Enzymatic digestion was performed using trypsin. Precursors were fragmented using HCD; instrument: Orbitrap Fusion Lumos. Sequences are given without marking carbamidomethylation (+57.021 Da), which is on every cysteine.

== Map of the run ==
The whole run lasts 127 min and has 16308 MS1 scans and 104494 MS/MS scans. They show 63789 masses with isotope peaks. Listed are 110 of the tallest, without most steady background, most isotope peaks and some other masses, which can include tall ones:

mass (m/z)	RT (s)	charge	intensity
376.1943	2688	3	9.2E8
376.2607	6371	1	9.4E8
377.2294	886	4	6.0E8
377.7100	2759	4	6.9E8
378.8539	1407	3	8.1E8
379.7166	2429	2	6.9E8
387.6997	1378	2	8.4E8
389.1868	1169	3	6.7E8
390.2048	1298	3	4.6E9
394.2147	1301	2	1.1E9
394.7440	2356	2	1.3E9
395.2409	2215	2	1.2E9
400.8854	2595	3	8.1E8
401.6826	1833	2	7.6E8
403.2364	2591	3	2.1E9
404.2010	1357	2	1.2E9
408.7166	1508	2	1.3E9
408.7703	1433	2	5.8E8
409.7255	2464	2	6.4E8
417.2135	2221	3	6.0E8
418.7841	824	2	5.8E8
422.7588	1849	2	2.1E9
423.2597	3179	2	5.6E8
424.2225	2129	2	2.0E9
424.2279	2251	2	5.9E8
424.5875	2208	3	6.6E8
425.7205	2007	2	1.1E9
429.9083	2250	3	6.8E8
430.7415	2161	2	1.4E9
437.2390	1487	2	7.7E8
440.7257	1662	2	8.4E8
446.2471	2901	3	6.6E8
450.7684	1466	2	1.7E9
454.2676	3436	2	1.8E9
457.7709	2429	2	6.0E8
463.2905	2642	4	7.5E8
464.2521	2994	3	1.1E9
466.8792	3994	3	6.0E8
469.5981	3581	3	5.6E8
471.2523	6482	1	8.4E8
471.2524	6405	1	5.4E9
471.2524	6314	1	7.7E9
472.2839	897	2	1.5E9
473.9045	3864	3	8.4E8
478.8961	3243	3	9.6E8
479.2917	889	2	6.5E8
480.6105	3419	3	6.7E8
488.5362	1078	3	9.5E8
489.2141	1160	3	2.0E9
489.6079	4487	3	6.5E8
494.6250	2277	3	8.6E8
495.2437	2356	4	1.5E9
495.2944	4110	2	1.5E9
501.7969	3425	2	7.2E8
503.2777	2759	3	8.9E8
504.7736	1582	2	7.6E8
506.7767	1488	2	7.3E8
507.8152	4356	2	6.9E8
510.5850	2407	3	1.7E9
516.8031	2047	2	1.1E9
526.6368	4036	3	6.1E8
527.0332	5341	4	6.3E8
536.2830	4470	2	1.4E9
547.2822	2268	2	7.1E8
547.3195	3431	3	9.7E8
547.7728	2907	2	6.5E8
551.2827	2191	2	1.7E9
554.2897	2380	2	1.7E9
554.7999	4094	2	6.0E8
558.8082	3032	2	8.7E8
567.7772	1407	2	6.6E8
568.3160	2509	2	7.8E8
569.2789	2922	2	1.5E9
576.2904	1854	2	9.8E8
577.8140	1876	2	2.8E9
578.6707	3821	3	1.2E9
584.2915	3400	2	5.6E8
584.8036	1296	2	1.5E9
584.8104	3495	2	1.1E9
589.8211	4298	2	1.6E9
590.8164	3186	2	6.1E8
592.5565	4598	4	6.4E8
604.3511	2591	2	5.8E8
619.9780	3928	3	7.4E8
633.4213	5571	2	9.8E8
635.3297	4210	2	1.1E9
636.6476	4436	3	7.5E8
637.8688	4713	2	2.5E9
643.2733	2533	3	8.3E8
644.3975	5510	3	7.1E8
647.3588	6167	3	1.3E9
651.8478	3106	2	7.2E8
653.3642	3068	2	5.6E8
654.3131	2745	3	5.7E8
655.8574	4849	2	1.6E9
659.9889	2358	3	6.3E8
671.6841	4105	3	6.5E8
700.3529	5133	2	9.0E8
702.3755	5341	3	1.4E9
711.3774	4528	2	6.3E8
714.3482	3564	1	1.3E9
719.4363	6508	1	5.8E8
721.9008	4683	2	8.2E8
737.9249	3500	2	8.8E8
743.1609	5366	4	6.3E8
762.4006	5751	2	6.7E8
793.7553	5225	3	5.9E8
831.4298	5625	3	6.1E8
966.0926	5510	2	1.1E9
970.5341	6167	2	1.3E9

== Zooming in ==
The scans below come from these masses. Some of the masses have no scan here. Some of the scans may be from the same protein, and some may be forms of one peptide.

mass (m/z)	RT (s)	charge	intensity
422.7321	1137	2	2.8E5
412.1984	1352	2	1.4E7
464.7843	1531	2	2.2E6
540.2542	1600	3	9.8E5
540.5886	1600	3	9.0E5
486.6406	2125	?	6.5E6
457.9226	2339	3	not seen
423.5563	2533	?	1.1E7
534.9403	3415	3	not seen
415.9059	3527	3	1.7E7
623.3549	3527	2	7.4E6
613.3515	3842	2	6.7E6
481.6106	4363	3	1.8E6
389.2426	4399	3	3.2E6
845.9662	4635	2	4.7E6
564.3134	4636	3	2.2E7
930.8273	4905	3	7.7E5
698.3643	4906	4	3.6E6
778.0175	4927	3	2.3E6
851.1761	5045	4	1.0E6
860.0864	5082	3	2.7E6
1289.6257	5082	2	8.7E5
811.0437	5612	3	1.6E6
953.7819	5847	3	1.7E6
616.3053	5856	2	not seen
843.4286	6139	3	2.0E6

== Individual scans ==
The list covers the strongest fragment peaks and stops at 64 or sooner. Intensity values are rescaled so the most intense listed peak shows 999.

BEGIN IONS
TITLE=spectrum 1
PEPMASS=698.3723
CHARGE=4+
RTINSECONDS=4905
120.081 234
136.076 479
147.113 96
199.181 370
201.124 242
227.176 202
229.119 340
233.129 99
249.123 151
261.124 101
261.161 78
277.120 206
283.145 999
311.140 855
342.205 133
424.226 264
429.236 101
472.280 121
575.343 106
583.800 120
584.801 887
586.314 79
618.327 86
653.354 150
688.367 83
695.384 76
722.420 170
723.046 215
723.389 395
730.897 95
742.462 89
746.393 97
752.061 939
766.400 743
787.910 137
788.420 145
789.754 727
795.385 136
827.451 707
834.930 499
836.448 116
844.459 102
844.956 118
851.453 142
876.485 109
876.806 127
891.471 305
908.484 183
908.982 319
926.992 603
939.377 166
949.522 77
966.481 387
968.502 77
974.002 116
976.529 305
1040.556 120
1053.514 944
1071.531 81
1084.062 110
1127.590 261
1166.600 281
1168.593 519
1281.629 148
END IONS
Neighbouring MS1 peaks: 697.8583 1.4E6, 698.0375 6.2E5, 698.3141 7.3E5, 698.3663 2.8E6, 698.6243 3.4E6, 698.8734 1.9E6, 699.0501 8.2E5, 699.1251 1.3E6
Proposed peptide: YFLLSSQVALHPEYREDLAALQAR (99%)
Labelled peaks: 283.145 (a(2)) | 752.061 (y(20)³⁺) | 311.140 (b(2)) | 766.400 (y(13)²⁺) | 789.754 (y(21)³⁺) | 827.451 (y(22)³⁺) | 926.992 (y(16)²⁺) | 834.930 (y(14)²⁺) | 136.076 (immonium Y) | 199.181 (internal-LL-CO) | 976.529 (y(17)²⁺) | 891.471 (y(15)²⁺) | 424.226 (b(3)) | 1127.590 (y(20)²⁺) | 201.124 (internal-LS) | 120.081 (immonium F) | 723.046 (y(19)³⁺) | 227.176 (internal-LL) | 653.354 (y(11)²⁺) | 1040.556 (y(18)²⁺) | 1084.062 (y(19)²⁺) | 742.462 (y(7)) | 618.327 (y(16)³⁺) | 261.161 (internal-FL)
Looks chimeric with: LDISDEFSEVIK, charge 2, m/z 697.86; its peaks: 147.113 (y(1)) | 229.119 (b(2)) | 342.205 (b(3)) | 429.236 (b(4)) | 575.343 (y(5)) | 851.453 (y(7)) | 966.481 (y(8)) | 1053.514 (y(9)) | 1166.600 (y(10)) | 1281.629 (y(11))

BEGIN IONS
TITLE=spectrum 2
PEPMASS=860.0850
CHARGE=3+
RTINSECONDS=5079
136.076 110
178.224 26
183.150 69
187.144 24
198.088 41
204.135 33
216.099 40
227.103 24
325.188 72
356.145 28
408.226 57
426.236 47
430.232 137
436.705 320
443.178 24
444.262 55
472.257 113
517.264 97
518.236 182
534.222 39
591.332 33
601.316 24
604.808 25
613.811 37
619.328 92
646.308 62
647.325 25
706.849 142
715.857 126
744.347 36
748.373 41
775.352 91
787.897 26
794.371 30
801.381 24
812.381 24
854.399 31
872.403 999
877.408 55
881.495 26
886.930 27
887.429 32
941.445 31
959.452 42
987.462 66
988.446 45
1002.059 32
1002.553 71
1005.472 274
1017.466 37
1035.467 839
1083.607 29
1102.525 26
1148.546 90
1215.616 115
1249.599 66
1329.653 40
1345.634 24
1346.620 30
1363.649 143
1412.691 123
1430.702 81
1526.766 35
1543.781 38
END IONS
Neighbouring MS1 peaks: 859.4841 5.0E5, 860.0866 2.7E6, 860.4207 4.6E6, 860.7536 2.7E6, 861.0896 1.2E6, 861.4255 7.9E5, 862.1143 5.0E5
Proposed peptide: GFGPIFEEQPINTIYPEESPEGK (99%)
Labelled peaks: 872.403 (y(8)) | 1035.467 (y(9)) | 436.705 (y(8)²⁺) | 1005.472 (b(9)) | 518.236 (y(9)²⁺) | 1363.649 (y(12)) | 430.232 (y(4)) | 1412.691 (b(13)-H2O) | 1215.616 (b(11)) | 472.257 (b(5)) | 136.076 (immonium Y) | 517.264 (y(5)) | 619.328 (b(6)) | 775.352 (y(7)) | 1148.546 (y(10)) | 1430.702 (b(13)) | 325.188 (internal-PIN) | 1249.599 (y(11)) | 987.462 (b(9)-H2O) | 646.308 (y(6)) | 877.408 (b(8)) | 444.262 (a(5)) | 426.236 (internal-PINT) | 988.446 (b(9)-NH3) | 748.373 (b(7)) | 198.088 (internal-NT-H2O) | 1329.653 (b(12)) | 216.099 (internal-NT) | 534.222 (internal-FEEQ) | 1543.781 (b(14)) | 1017.466 (y(9)-H2O) | 1526.766 (b(14)-NH3) | 591.332 (a(6)) | 204.135 (y(2)) | 1346.620 (y(12)-NH3) | 356.145 (internal-PEE) | 1102.525 (b(10)) | 443.178 (internal-PEES) | 227.103 (internal-PE) | 1345.634 (y(12)-H2O) | 601.316 (b(6)-H2O)

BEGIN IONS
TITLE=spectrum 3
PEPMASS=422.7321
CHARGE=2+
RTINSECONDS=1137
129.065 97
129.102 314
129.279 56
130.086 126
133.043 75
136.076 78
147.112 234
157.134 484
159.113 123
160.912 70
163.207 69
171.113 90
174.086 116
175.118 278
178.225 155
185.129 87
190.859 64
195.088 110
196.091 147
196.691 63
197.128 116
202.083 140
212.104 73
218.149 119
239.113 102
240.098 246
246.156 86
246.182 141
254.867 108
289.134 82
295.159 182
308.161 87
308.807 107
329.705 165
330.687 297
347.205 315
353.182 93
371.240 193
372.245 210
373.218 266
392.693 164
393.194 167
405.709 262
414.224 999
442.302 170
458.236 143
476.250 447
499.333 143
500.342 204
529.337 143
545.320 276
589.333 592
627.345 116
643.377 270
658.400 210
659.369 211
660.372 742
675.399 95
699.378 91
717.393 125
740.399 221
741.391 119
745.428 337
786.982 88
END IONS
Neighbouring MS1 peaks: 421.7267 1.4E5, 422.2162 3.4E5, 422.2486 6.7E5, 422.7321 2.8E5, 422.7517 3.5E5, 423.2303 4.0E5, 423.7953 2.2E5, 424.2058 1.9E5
Proposed peptide: NSNSPVVK (98%)
Labelled peaks: 129.102 (y(1)-H2O) | 643.377 (y(6)) | 147.112 (y(1)) | 442.302 (y(4)) | 529.337 (y(5)) | 246.182 (y(2)) | 202.083 (b(2)) | 130.086 (y(1)-NH3) | 174.086 (a(2))

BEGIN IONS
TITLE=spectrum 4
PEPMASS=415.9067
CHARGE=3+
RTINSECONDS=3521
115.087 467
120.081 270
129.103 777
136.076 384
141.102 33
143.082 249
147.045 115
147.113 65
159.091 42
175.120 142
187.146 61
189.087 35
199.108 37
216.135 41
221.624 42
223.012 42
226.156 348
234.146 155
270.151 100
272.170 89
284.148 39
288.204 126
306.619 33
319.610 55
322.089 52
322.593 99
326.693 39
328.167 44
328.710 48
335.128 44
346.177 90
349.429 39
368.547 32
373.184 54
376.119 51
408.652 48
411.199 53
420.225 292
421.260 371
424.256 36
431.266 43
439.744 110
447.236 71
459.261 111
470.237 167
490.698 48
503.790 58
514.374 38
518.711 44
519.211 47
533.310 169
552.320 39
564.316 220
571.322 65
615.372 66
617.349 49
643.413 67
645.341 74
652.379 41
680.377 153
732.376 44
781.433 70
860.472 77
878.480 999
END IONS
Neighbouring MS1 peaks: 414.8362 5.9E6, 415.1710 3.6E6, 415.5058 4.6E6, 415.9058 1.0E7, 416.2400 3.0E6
Proposed peptide: AAPKPTFLWSK (99%)
Labelled peaks: 878.480 (y(7)) | 129.103 (y(1)-H2O) | 115.087 (a(2)) | 226.156 (internal-PK) | 420.225 (y(3)) | 120.081 (immonium F) | 143.082 (b(2)) | 533.310 (y(4)) | 234.146 (y(2)) | 680.377 (y(5)) | 459.261 (internal-PTFL) | 439.744 (y(7)²⁺) | 346.177 (internal-PTF) | 860.472 (y(7)-H2O) | 645.341 (internal-PTFLW) | 781.433 (y(6)) | 571.322 (internal-PKPTF) | 147.113 (y(1)) | 503.790 (y(8)²⁺) | 732.376 (internal-PTFLWS) | 328.167 (internal-PTF-H2O) | 159.091 (immonium W) | 216.135 (y(2)-H2O) | 552.320 (y(9)²⁺) | 199.108 (internal-PT) | 424.256 (internal-PKPT) | 368.547 (y(9)³⁺)

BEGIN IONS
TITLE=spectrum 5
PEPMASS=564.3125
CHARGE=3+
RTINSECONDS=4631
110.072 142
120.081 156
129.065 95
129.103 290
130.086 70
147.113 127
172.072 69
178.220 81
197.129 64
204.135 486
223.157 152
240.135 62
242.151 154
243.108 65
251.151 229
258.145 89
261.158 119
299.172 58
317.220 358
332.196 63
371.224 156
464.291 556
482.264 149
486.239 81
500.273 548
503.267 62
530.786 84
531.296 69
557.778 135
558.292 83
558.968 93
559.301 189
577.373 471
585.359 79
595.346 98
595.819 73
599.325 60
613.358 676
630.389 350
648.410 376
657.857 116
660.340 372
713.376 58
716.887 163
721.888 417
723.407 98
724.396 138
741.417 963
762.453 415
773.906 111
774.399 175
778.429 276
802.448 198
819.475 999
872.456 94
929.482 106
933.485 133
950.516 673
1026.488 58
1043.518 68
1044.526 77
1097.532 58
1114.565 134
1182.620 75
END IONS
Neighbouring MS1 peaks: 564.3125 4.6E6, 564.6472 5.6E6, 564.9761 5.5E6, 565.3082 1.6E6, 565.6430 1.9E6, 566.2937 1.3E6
Proposed peptide: KELELQMGNALFIGK (99%)
Labelled peaks: 819.475 (y(8)) | 741.417 (b(6)) | 613.358 (b(5)) | 950.516 (y(9)) | 464.291 (y(4)) | 500.273 (b(4)) | 204.135 (y(2)) | 577.373 (y(5)) | 762.453 (y(7)) | 648.410 (y(6)) | 317.220 (y(3)) | 129.103 (y(1)-H2O) | 802.448 (y(8)-NH3) | 120.081 (immonium F) | 242.151 (internal-LQ) | 482.264 (b(4)-H2O) | 724.396 (b(6)-NH3) | 557.778 (b(10)²⁺) | 1114.565 (b(10)) | 933.485 (y(9)-NH3) | 147.113 (y(1)) | 261.158 (internal-LF) | 929.482 (b(8)) | 723.407 (b(6)-H2O) | 595.346 (b(5)-H2O) | 872.456 (b(7)) | 258.145 (b(2)) | 585.359 (a(5)) | 1044.526 (b(9) isotope) | 130.086 (y(1)-NH3) | 172.072 (internal-GN) | 1043.518 (b(9)) | 243.108 (internal-GNA) | 332.196 (internal-ALF) | 240.135 (b(2)-H2O) | 1026.488 (b(9)-NH3) | 299.172 (internal-NAL) | 1097.532 (b(10)-NH3)

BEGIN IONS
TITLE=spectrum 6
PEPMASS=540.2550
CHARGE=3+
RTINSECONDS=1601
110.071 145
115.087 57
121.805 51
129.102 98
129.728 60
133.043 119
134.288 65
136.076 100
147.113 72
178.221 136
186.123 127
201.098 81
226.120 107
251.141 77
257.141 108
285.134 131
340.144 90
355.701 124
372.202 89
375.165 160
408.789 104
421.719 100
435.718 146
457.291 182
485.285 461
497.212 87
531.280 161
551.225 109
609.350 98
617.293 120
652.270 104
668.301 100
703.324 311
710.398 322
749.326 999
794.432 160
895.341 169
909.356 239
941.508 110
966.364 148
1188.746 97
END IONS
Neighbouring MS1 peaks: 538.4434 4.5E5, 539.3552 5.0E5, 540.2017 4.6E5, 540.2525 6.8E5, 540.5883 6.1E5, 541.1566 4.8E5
Proposed peptide: SRQIPQCPTSCER (99%)
Labelled peaks: 749.326 (y(6)) | 485.285 (b(4)) | 710.398 (b(6)) | 909.356 (y(7)) | 457.291 (a(4)) | 375.165 (y(6)²⁺) | 435.718 (b(7)²⁺) | 355.701 (b(6)²⁺) | 133.043 (immonium C(cam)) | 551.225 (y(4)) | 226.120 (internal-PQ) | 652.270 (y(5)) | 372.202 (b(3))

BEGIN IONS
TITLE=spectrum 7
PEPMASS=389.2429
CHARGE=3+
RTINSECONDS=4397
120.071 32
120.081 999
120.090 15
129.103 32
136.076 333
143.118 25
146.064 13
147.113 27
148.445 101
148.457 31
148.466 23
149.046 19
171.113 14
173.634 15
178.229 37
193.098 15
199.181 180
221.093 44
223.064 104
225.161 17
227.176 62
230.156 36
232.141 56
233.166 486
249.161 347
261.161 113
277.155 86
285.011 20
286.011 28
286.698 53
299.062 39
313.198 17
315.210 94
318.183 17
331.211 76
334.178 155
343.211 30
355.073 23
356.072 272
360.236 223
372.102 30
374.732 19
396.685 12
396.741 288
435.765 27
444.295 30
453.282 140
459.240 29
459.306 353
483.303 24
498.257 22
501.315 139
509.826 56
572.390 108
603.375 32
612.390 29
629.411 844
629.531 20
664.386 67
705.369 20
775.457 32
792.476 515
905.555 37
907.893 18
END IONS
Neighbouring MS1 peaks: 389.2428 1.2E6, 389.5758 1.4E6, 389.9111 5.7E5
Proposed peptide: FLLYGLVGRK (99%)
Labelled peaks: 120.081 (immonium F) | 629.411 (y(6)) | 792.476 (y(7)) | 233.166 (a(2)) | 459.306 (y(4)) | 249.161 (internal-LY-CO) | 136.076 (immonium Y) | 396.741 (y(7)²⁺) | 360.236 (y(3)) | 199.181 (internal-LL-CO) | 334.178 (internal-LYG) | 453.282 (y(8)²⁺) | 501.315 (y(9)-NH3²⁺) | 261.161 (b(2)) | 572.390 (y(5)) | 315.210 (y(6)²⁺) | 277.155 (internal-LY) | 227.176 (internal-LL) | 509.826 (y(9)²⁺) | 286.698 (y(5)²⁺) | 221.093 (internal-YG) | 905.555 (y(8)) | 230.156 (y(4)²⁺) | 129.103 (y(1)-H2O) | 343.211 (y(3)-NH3) | 612.390 (y(6)-NH3) | 147.113 (y(1)) | 143.118 (internal-GL-CO) | 313.198 (internal-VGR) | 193.098 (internal-YG-CO) | 171.113 (internal-GL)

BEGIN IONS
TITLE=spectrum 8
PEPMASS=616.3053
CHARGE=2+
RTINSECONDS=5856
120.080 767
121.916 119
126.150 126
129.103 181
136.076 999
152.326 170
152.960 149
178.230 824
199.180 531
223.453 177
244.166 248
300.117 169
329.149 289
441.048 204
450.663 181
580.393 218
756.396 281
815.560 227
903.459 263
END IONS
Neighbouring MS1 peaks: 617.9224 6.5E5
Proposed peptide: QEAGLGSLFYF (35%)
Labelled peaks: 136.076 (immonium Y) | 120.080 (immonium F) | 329.149 (b(3)) | 756.396 (b(8)) | 903.459 (b(9))

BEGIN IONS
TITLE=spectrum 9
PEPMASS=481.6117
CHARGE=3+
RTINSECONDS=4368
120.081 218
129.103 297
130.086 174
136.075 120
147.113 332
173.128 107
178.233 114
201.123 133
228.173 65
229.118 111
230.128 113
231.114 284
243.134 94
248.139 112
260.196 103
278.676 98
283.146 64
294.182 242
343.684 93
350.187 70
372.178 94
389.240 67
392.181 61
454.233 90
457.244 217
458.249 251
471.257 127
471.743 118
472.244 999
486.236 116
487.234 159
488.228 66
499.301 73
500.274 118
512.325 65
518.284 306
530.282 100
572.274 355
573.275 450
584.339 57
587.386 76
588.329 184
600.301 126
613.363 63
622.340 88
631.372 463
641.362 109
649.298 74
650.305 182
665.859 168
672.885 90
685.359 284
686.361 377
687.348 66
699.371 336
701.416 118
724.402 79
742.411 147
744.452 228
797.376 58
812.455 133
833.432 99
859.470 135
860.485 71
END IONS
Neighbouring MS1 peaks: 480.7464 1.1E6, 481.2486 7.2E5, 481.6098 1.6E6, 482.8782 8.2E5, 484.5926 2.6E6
Proposed peptide: VKENIDILEELK (99%)
Labelled peaks: 631.372 (y(5)) | 699.371 (b(6)) | 147.113 (y(1)) | 518.284 (y(4)) | 129.103 (y(1)-H2O) | 744.452 (y(6)) | 130.086 (y(1)-NH3) | 859.470 (y(7)) | 812.455 (b(7)) | 471.257 (b(4)) | 500.274 (y(4)-H2O) | 260.196 (y(2)) | 372.178 (internal-LEE) | 454.233 (b(4)-NH3) | 350.187 (b(6)²⁺) | 389.240 (y(3)) | 228.173 (b(2)) | 613.363 (y(5)-H2O) | 584.339 (b(5))

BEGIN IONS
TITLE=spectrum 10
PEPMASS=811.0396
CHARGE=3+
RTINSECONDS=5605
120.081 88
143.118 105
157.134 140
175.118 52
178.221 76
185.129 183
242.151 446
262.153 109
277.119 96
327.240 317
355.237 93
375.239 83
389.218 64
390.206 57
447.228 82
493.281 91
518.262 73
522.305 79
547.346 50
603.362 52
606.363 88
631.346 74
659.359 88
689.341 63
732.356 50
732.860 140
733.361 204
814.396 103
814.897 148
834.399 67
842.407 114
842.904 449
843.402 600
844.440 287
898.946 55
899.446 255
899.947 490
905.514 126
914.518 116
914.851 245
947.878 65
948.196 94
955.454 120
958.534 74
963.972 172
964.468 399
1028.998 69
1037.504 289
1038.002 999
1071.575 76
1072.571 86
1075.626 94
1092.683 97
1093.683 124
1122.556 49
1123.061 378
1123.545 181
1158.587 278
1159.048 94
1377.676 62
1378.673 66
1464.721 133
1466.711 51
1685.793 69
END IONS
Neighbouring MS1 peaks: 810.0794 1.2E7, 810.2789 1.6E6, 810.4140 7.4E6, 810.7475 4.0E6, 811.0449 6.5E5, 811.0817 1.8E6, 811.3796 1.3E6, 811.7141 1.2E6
Proposed peptide: FCLEGMEESGSEGLDALIFAQK (60%)
Labelled peaks: 905.514 (y(8)) | 1075.626 (y(10)) | 493.281 (y(4)) | 120.081 (immonium F) | 606.363 (y(5))

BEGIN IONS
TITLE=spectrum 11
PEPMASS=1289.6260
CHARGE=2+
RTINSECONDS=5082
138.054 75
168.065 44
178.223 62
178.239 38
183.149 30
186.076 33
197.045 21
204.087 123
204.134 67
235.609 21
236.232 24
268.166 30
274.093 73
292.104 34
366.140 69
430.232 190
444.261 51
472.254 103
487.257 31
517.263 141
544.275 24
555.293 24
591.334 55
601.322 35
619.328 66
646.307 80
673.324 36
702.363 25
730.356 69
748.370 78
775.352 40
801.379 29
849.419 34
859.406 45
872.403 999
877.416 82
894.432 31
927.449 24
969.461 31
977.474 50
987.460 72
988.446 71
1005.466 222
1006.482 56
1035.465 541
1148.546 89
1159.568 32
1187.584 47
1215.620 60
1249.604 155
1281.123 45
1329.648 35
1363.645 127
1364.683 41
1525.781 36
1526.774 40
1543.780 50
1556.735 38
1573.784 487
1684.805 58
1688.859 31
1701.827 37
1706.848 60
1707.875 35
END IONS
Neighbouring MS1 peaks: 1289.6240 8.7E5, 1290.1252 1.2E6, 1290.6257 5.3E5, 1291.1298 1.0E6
The same neutral mass as scan 2, at another charge and at about the same time. Shared peaks include that scan's y(5), y(6), y(7), y(8), y(9), y(10), y(11) and y(12).
Proposed peptide: GFGPIFEEQPINTIYPEESPEGK (99%)
Labelled peaks: 872.403 (y(8)) | 1035.465 (y(9)) | 1573.784 (y(14)) | 1005.466 (b(9)) | 430.232 (y(4)) | 1249.604 (y(11)) | 517.263 (y(5)) | 1363.645 (y(12)) | 472.254 (b(5)) | 1148.546 (y(10)) | 877.416 (b(8)) | 646.307 (y(6)) | 748.370 (b(7)) | 987.460 (b(9)-H2O) | 988.446 (b(9)-NH3) | 730.356 (b(7)-H2O) | 204.134 (y(2)) | 619.328 (b(6)) | 1706.848 (b(15)) | 1215.620 (b(11)) | 1684.805 (y(15)-NH3) | 591.334 (a(6)) | 444.261 (a(5)) | 1543.780 (b(14)) | 977.474 (a(9)) | 1187.584 (y(21)²⁺) | 859.406 (b(8)-H2O) | 1281.123 (p-NH3²⁺) | 775.352 (y(7)) | 1526.774 (b(14)-NH3) | 1556.735 (y(14)-NH3) | 1701.827 (y(15)) | 673.324 (y(12)-H2O²⁺) | 1525.781 (b(14)-H2O) | 1329.648 (b(12)) | 601.322 (b(6)-H2O) | 849.419 (a(8)) | 487.257 (internal-PIFE) | 1688.859 (b(15)-H2O) | 268.166 (internal-GPI)

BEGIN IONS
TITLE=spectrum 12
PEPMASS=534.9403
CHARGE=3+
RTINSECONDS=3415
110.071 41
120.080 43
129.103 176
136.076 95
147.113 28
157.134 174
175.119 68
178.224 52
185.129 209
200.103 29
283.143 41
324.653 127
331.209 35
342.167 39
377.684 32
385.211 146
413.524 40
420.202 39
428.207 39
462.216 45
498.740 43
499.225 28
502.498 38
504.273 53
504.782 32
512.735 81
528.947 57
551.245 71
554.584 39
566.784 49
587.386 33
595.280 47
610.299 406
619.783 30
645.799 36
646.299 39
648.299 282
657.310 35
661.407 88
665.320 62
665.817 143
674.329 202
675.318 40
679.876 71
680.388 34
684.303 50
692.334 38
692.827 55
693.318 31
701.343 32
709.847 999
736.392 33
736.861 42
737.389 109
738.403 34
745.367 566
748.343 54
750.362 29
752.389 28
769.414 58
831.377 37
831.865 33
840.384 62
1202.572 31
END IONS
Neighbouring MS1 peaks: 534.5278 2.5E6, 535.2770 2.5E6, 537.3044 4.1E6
Proposed peptide: LAAQSTFDFYQRR (99%)
Labelled peaks: 709.847 (y(11)²⁺) | 745.367 (y(12)²⁺) | 610.299 (y(9)²⁺) | 185.129 (b(2)) | 674.329 (y(10)²⁺) | 157.134 (a(2)) | 385.211 (y(5)²⁺) | 665.817 (y(10)-NH3²⁺) | 136.076 (immonium Y) | 175.119 (y(1)) | 665.320 (y(10)-H2O²⁺) | 769.414 (y(5)) | 566.784 (y(8)²⁺) | 120.080 (immonium F) | 1202.572 (y(9)-NH3) | 200.103 (internal-AQ) | 752.389 (y(5)-NH3)

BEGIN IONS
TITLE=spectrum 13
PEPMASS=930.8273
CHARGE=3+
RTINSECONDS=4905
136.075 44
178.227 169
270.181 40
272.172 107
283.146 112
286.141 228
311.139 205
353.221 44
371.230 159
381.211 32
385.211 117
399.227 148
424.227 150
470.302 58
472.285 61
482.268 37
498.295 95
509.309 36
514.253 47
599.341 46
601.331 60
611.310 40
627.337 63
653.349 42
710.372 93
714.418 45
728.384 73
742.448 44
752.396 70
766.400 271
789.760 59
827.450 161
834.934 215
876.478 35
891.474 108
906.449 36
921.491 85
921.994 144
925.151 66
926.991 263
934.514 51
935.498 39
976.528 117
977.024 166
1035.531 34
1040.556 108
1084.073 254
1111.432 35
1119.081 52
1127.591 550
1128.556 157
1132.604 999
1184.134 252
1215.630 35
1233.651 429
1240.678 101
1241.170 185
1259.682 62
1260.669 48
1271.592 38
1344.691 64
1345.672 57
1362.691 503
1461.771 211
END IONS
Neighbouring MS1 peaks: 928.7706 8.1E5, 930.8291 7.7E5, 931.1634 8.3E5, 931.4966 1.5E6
The same neutral mass as scan 1, at another charge and at about the same time. Recurring here: that scan's y(15)²⁺, y(16)²⁺, y(17)²⁺, y(18)²⁺, y(19)²⁺, y(20)²⁺, y(21)³⁺ and y(22)³⁺.
Proposed peptide: YFLLSSQVALHPEYREDLAALQAR (99%)
Labelled peaks: 1127.591 (y(20)²⁺) | 766.400 (y(13)²⁺) | 926.991 (y(16)²⁺) | 1084.073 (y(19)²⁺) | 1184.134 (y(21)²⁺) | 834.934 (y(14)²⁺) | 311.139 (b(2)) | 1241.170 (y(22)²⁺ isotope) | 977.024 (y(17)²⁺ isotope) | 827.450 (y(22)³⁺) | 424.227 (b(3)) | 976.528 (y(17)²⁺) | 283.146 (a(2)) | 1040.556 (y(18)²⁺) | 891.474 (y(15)²⁺) | 1240.678 (y(22)²⁺) | 925.151 (p-NH3³⁺) | 1259.682 (b(11)) | 789.760 (y(21)³⁺) | 1119.081 (y(20)-NH3²⁺) | 136.075 (immonium Y) | 653.349 (y(11)²⁺) | 876.478 (y(23)³⁺)
Looks chimeric with: LDGLVETPTGYIESLPR, charge 2, m/z 930.49; its peaks: 272.172 (y(2)) | 286.141 (b(3)) | 399.227 (b(4)) | 498.295 (b(5)) | 601.331 (y(5)) | 627.337 (b(6)) | 714.418 (y(6)) | 728.384 (b(7)) | 1132.604 (y(10)) | 1233.651 (y(11)) | 1362.691 (y(12)) | 1461.771 (y(13))

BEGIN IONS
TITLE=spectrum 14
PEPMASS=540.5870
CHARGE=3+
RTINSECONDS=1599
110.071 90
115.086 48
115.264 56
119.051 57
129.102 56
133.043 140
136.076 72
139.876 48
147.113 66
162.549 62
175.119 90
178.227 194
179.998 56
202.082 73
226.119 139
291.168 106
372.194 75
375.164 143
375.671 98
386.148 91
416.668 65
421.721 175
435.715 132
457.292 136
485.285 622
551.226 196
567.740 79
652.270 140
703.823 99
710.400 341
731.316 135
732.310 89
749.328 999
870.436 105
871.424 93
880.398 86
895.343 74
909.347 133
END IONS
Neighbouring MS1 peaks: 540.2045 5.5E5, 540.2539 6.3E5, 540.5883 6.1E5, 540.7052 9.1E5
Proposed peptide: SRQIPQCPTSCER selected as M+1 (99%)
Labelled peaks: 749.328 (y(6)) | 485.285 (b(4)) | 710.400 (b(6)) | 551.226 (y(4)) | 375.164 (y(6)²⁺) | 133.043 (immonium C(cam)) | 652.270 (y(5)) | 226.119 (internal-PQ) | 457.292 (a(4)) | 731.316 (y(6)-H2O) | 909.347 (y(7)) | 435.715 (b(7)²⁺) | 870.436 (b(7)) | 386.148 (internal-PQC) | 175.119 (y(1)) | 732.310 (y(6)-NH3) | 567.740 (y(9)²⁺) | 372.194 (b(3))

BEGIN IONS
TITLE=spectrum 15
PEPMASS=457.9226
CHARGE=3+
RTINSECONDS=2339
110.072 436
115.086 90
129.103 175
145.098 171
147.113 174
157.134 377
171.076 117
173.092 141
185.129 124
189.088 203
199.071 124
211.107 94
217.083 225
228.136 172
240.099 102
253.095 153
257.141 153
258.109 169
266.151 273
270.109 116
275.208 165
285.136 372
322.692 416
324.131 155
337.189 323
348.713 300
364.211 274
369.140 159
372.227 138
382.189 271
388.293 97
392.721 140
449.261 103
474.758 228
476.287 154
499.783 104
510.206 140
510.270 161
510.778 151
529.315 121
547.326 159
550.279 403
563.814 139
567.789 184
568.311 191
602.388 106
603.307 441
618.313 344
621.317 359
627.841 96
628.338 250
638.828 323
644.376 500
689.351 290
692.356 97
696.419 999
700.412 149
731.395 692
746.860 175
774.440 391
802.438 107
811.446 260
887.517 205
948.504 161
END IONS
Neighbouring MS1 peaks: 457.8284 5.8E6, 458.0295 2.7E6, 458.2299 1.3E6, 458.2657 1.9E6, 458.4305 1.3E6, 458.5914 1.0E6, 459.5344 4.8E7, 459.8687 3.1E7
Proposed peptide: VQEQLGDDVIKK (90%)
Labelled peaks: 774.440 (y(7)) | 628.338 (y(11)-NH3²⁺) | 887.517 (y(8)) | 129.103 (y(1)-H2O) | 147.113 (y(1)) | 228.136 (b(2)) | 275.208 (y(2)) | 563.814 (y(10)-H2O²⁺) | 602.388 (y(5)) | 499.783 (y(9)-NH3²⁺) | 388.293 (y(3)) | 627.841 (y(11)-H2O²⁺) | 211.107 (b(2)-NH3)
Looks chimeric with: HFPPAAATDTAADAHDPARPGAK, charge 5, m/z 457.83; its peaks: 285.136 (b(2)) | 372.227 (y(4)) | 382.189 (b(3)) | 550.279 (b(5)) | 621.317 (b(6)) | 692.356 (b(7)) | 696.419 (y(7)) | 811.446 (y(8)) | 948.504 (y(9))

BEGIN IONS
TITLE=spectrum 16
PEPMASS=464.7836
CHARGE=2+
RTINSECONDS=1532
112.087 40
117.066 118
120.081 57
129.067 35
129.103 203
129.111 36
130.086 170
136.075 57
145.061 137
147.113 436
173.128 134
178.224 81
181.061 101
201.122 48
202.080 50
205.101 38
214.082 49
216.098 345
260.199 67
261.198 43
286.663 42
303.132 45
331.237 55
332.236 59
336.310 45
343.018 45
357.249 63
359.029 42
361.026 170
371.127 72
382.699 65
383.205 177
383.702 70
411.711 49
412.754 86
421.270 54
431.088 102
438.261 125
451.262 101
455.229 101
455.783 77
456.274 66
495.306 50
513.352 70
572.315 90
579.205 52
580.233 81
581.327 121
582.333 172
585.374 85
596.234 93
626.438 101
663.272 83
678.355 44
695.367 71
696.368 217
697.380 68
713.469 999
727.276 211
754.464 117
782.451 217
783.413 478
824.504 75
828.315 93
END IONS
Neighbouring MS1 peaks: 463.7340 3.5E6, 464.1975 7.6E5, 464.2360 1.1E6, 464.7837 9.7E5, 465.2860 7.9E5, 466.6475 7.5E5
Proposed peptide: SQSLRPIK (99%)
Labelled peaks: 713.469 (y(6)) | 147.113 (y(1)) | 216.098 (b(2)) | 782.451 (b(7)) | 129.103 (y(1)-H2O) | 130.086 (y(1)-NH3) | 754.464 (a(7)) | 626.438 (y(5)) | 572.315 (b(5)) | 412.754 (y(7)-NH3²⁺) | 455.783 (p-H2O²⁺) | 824.504 (y(7)-NH3) | 513.352 (y(4)) | 260.199 (y(2)) | 456.274 (p-NH3²⁺) | 357.249 (y(3)) | 421.270 (y(7)²⁺) | 303.132 (b(3)) | 286.663 (b(5)²⁺) | 112.087 (immonium R-NH3)

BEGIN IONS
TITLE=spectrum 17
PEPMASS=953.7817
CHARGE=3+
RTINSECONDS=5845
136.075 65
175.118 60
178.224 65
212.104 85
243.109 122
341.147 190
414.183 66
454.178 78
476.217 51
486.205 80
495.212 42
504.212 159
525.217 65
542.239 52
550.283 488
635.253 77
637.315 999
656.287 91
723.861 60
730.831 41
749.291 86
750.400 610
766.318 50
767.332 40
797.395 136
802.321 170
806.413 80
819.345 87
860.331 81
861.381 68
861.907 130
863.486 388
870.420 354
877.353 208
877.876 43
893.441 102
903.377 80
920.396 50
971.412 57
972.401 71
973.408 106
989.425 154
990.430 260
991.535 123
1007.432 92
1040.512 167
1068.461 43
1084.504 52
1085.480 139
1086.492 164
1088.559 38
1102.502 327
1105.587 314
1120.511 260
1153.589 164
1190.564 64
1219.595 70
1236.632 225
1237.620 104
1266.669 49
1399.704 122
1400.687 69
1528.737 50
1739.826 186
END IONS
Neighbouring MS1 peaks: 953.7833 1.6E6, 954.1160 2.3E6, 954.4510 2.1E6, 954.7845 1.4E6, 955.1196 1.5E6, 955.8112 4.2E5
Proposed peptide: QNPMANYTSIPNEYMNQLISPFMR (99%)
Labelled peaks: 637.315 (y(5)) | 750.400 (y(6)) | 550.283 (y(4)) | 863.486 (y(7)) | 870.420 (y(14)²⁺) | 1102.502 (b(10)-H2O) | 1105.587 (y(9)) | 1120.511 (b(10)) | 1236.632 (y(10)) | 341.147 (internal-PNE) | 1739.826 (y(14)) | 802.321 (b(7)-NH3) | 504.212 (internal-PNEY) | 989.425 (b(9)-H2O) | 861.907 (y(14)-NH3²⁺) | 991.535 (y(8)) | 1399.704 (y(11)) | 243.109 (b(2)) | 1007.432 (b(9)) | 656.287 (b(6)) | 819.345 (b(7)) | 749.291 (internal-PNEYMN) | 212.104 (internal-NP) | 903.377 (b(8)-NH3) | 454.178 (b(4)-NH3) | 635.253 (internal-PNEYM) | 1219.595 (y(10)-NH3) | 414.183 (internal-NPMA) | 136.075 (immonium Y) | 525.217 (b(5)-NH3) | 175.118 (y(1)) | 542.239 (b(5)) | 1528.737 (y(12)) | 920.396 (b(8)) | 1088.559 (y(9)-NH3)
Looks chimeric with: ILEDVKQDDYLNFILFSGDVTTWK, charge 3, m/z 953.82; its peaks: 806.413 (y(7)) | 893.441 (y(8)) | 1040.512 (y(9)) | 1153.589 (y(10))

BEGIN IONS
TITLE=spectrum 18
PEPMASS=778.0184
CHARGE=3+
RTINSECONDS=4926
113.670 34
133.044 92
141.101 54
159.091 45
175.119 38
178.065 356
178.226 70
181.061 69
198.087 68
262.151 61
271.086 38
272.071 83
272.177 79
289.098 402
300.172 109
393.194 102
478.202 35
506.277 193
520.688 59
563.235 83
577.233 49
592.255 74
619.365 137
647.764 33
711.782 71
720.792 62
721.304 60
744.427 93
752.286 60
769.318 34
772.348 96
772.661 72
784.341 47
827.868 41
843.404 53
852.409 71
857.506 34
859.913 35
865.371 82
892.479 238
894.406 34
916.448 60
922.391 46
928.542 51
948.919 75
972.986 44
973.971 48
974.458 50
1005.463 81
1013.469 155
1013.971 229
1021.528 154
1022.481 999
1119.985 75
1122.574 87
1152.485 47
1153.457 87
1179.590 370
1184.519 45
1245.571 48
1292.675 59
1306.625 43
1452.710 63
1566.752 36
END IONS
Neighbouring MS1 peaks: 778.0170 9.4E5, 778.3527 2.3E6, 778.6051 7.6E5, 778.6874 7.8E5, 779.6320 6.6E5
Proposed peptide: CQPNEHNCLGTELCILMSR (99%)
Labelled peaks: 1022.481 (y(17)²⁺) | 289.098 (b(2)) | 1179.590 (y(10)) | 892.479 (y(7)) | 1013.971 (y(17)-NH3²⁺) | 506.277 (y(4)) | 1013.469 (y(17)-H2O²⁺) | 1021.528 (y(8)) | 619.365 (y(5)) | 393.194 (y(3)) | 772.348 (p-NH3³⁺) | 133.044 (a(1)) | 1153.457 (b(9)) | 1122.574 (y(9)) | 272.071 (b(2)-NH3) | 592.255 (internal-PNEHN) | 711.782 (b(12)-H2O²⁺) | 852.409 (y(14)²⁺) | 1452.710 (y(12)) | 720.792 (b(12)²⁺) | 262.151 (y(2)) | 752.286 (internal-PNEHNC) | 1292.675 (y(11)) | 520.688 (b(8)²⁺) | 843.404 (y(14)-H2O²⁺) | 577.233 (b(9)²⁺) | 175.119 (y(1)) | 271.086 (b(2)-H2O) | 1566.752 (y(13))

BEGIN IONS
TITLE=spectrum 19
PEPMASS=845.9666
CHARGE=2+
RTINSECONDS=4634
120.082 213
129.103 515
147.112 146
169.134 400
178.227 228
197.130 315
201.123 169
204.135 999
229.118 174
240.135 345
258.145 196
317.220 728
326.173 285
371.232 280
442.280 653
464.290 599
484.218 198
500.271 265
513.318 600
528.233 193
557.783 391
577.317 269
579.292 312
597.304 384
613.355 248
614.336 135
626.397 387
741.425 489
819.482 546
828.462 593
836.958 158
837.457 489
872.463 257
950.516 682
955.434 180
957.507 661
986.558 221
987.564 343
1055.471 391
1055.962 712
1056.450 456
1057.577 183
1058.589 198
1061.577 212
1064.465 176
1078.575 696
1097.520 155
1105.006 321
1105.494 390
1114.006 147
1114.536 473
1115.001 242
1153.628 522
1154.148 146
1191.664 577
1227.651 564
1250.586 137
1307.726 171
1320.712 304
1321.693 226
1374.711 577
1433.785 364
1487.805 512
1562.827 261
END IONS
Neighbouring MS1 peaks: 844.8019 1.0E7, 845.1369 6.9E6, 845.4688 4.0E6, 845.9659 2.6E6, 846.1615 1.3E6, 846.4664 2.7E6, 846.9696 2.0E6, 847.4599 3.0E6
Same neutral mass as scan 5, at another charge and at about the same time. Recurring here: scan 5's b(7), b(10)²⁺, y(1), y(2), y(3), y(4), y(8) and y(9).
Proposed peptide: KELELQMGNALFIGK (99%)
Labelled peaks: 204.135 (y(2)) | 317.220 (y(3)) | 1078.575 (y(10)) | 950.516 (y(9)) | 464.290 (y(4)) | 1191.664 (y(11)) | 1374.711 (b(12)) | 1227.651 (b(11)) | 819.482 (y(8)) | 129.103 (y(1)-H2O) | 1487.805 (b(13)) | 837.457 (p-NH3²⁺) | 741.425 (b(6)) | 1114.536 (b(10)) | 557.783 (b(10)²⁺) | 1433.785 (y(13)) | 240.135 (b(2)-H2O) | 1320.712 (y(12)) | 371.232 (b(3)) | 500.271 (b(4)) | 1562.827 (y(14)) | 872.463 (b(7)) | 613.355 (b(5)) | 120.082 (immonium F) | 258.145 (b(2)) | 836.958 (p-H2O²⁺) | 1097.520 (b(10)-NH3) | 147.112 (y(1))

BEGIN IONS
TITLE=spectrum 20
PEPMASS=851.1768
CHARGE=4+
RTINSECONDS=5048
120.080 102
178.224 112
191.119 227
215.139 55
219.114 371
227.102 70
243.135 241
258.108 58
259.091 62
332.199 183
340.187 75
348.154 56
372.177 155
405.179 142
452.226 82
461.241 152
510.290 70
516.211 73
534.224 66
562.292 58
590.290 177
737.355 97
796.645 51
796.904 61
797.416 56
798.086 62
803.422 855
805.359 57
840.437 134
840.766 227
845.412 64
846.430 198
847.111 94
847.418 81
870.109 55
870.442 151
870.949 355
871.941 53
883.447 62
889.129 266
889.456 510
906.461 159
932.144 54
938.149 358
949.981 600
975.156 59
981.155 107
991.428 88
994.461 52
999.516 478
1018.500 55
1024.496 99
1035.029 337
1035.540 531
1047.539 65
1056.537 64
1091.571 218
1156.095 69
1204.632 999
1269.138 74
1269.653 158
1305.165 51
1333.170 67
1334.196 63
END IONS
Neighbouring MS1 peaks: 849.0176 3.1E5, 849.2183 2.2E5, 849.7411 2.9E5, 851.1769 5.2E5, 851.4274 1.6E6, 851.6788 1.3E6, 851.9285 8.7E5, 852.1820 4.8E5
Proposed peptide: AFLEEFGAEPELAVSAPGRVNLIGEHTDYNR (99%)
Labelled peaks: 1204.632 (y(22)²⁺) | 803.422 (y(22)³⁺) | 949.981 (y(17)²⁺) | 1035.540 (y(19)²⁺ isotope) | 889.456 (y(25)³⁺ isotope) | 999.516 (y(18)²⁺) | 219.114 (b(2)) | 938.149 (y(26)³⁺) | 870.949 (y(15)²⁺) | 1035.029 (y(19)²⁺) | 889.129 (y(25)³⁺) | 243.135 (internal-LE) | 191.119 (a(2)) | 1091.571 (y(20)²⁺) | 846.430 (y(23)³⁺) | 332.199 (b(3)) | 590.290 (b(5)) | 906.461 (y(16)²⁺) | 372.177 (internal-LEE) | 461.241 (b(4)) | 870.442 (y(24)³⁺ isotope) | 405.179 (internal-EFGA) | 981.155 (y(27)³⁺) | 120.080 (immonium F) | 737.355 (b(6)) | 991.428 (y(8)) | 452.226 (y(3)) | 340.187 (internal-PEL) | 1269.138 (y(23)²⁺) | 227.102 (internal-EP) | 1156.095 (y(21)²⁺) | 1333.170 (y(25)²⁺) | 259.091 (internal-EE) | 562.292 (a(5)) | 258.108 (internal-GAE) | 805.359 (y(6)) | 215.139 (internal-LE-CO) | 870.109 (y(24)³⁺) | 994.461 (b(9))

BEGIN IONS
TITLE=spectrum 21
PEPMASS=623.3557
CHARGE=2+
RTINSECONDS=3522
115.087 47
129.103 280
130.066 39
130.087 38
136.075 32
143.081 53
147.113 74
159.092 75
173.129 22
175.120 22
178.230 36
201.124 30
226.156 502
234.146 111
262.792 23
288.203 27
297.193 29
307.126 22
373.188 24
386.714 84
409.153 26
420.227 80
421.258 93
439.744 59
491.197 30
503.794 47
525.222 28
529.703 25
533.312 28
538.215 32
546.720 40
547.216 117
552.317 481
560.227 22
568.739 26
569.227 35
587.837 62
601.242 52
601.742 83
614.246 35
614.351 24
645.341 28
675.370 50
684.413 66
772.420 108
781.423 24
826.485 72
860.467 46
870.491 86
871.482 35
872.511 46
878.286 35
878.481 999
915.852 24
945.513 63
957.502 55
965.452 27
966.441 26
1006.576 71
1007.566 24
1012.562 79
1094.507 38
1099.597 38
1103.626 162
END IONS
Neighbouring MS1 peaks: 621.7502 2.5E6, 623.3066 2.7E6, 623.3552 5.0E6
Same neutral mass as scan 4, at another charge and at about the same time. Recurring here: scan 4's y(2), y(3), y(4), y(6), y(7), y(7)²⁺, y(8)²⁺ and y(9)²⁺.
Proposed peptide: AAPKPTFLWSK (99%)
Labelled peaks: 878.481 (y(7)) | 226.156 (internal-PK) | 552.317 (y(9)²⁺) | 129.103 (y(1)-H2O) | 1103.626 (y(9)) | 234.146 (y(2)) | 420.227 (y(3)) | 1012.562 (b(9)) | 159.092 (immonium W) | 147.113 (y(1)) | 826.485 (b(8)) | 1006.576 (y(8)) | 684.413 (internal-PKPTFL) | 587.837 (y(10)²⁺) | 439.744 (y(7)²⁺) | 143.081 (b(2)) | 503.794 (y(8)²⁺) | 115.087 (a(2)) | 860.467 (y(7)-H2O) | 130.087 (y(1)-NH3) | 1099.597 (b(10)) | 297.193 (internal-APK) | 645.341 (internal-PTFLW) | 533.312 (y(4)) | 614.351 (p-H2O²⁺) | 781.423 (y(6))

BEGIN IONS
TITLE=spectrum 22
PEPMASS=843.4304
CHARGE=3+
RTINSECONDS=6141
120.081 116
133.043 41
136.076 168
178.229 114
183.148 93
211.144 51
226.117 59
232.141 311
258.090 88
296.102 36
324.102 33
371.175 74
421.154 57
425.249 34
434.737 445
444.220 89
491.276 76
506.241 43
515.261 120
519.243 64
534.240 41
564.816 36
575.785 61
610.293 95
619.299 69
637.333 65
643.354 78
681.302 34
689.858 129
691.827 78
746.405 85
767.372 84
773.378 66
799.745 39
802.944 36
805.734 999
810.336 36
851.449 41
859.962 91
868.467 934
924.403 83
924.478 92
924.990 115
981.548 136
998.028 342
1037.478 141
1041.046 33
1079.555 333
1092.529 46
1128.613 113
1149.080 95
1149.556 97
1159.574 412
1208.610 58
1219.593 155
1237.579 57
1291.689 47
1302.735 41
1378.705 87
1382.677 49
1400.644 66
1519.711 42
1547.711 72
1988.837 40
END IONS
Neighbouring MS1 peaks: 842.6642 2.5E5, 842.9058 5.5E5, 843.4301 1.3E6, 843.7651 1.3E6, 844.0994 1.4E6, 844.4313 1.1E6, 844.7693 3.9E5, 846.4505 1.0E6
Proposed peptide: LPCYFENLLSYFLPQKAPDGR (98%)
Labelled peaks: 805.734 (y(20)³⁺) | 868.467 (y(8)) | 434.737 (y(8)²⁺) | 1159.574 (y(19)²⁺) | 998.028 (y(17)²⁺) | 1079.555 (y(18)²⁺) | 232.141 (y(2)) | 136.076 (immonium Y) | 1219.593 (b(10)-H2O) | 1037.478 (b(8)) | 981.548 (y(9)) | 689.858 (y(12)²⁺) | 515.261 (y(5)) | 120.081 (immonium F) | 1128.613 (y(10)) | 1149.080 (b(19)²⁺) | 183.148 (a(2)) | 924.478 (y(16)²⁺) | 859.962 (y(15)²⁺) | 444.220 (y(4)) | 258.090 (internal-PC) | 1378.705 (y(12)) | 746.405 (y(13)²⁺) | 924.403 (b(7)) | 643.354 (y(6)) | 491.276 (y(9)²⁺) | 371.175 (b(3)) | 1547.711 (b(12)) | 773.378 (y(19)³⁺) | 1400.644 (b(11)) | 637.333 (y(11)-H2O²⁺) | 226.117 (internal-PQ) | 421.154 (internal-PCY) | 1237.579 (b(10)) | 211.144 (b(2)) | 1291.689 (y(11)) | 506.241 (a(4)) | 534.240 (b(4)) | 851.449 (y(8)-NH3) | 133.043 (immonium C(cam)) | 564.816 (y(10)²⁺) | 802.944 (y(14)²⁺) | 810.336 (b(6)) | 681.302 (b(5)) | 425.249 (internal-PQKA) | 324.102 (internal-CY)

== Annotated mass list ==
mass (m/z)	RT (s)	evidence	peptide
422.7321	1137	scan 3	NSNSPVVK
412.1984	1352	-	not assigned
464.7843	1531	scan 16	SQSLRPIK
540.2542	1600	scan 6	SRQIPQCPTSCER
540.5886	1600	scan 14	SRQIPQCPTSCER selected as M+1
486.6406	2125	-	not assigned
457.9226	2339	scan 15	VQEQLGDDVIKK
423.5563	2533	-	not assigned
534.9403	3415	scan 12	LAAQSTFDFYQRR
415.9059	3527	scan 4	AAPKPTFLWSK
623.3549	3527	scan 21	AAPKPTFLWSK
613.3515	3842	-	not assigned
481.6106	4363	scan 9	VKENIDILEELK
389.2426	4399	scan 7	FLLYGLVGRK
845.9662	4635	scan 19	KELELQMGNALFIGK
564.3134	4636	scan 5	KELELQMGNALFIGK
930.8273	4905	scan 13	YFLLSSQVALHPEYREDLAALQAR
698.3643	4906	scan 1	YFLLSSQVALHPEYREDLAALQAR
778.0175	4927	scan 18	CQPNEHNCLGTELCILMSR
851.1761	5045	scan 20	AFLEEFGAEPELAVSAPGRVNLIGEHTDYNR
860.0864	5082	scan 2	GFGPIFEEQPINTIYPEESPEGK
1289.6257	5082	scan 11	GFGPIFEEQPINTIYPEESPEGK
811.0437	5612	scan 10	FCLEGMEESGSEGLDALIFAQK (uncertain)
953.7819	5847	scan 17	QNPMANYTSIPNEYMNQLISPFMR
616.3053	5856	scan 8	QEAGLGSLFYF (only a guess)
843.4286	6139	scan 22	LPCYFENLLSYFLPQKAPDGR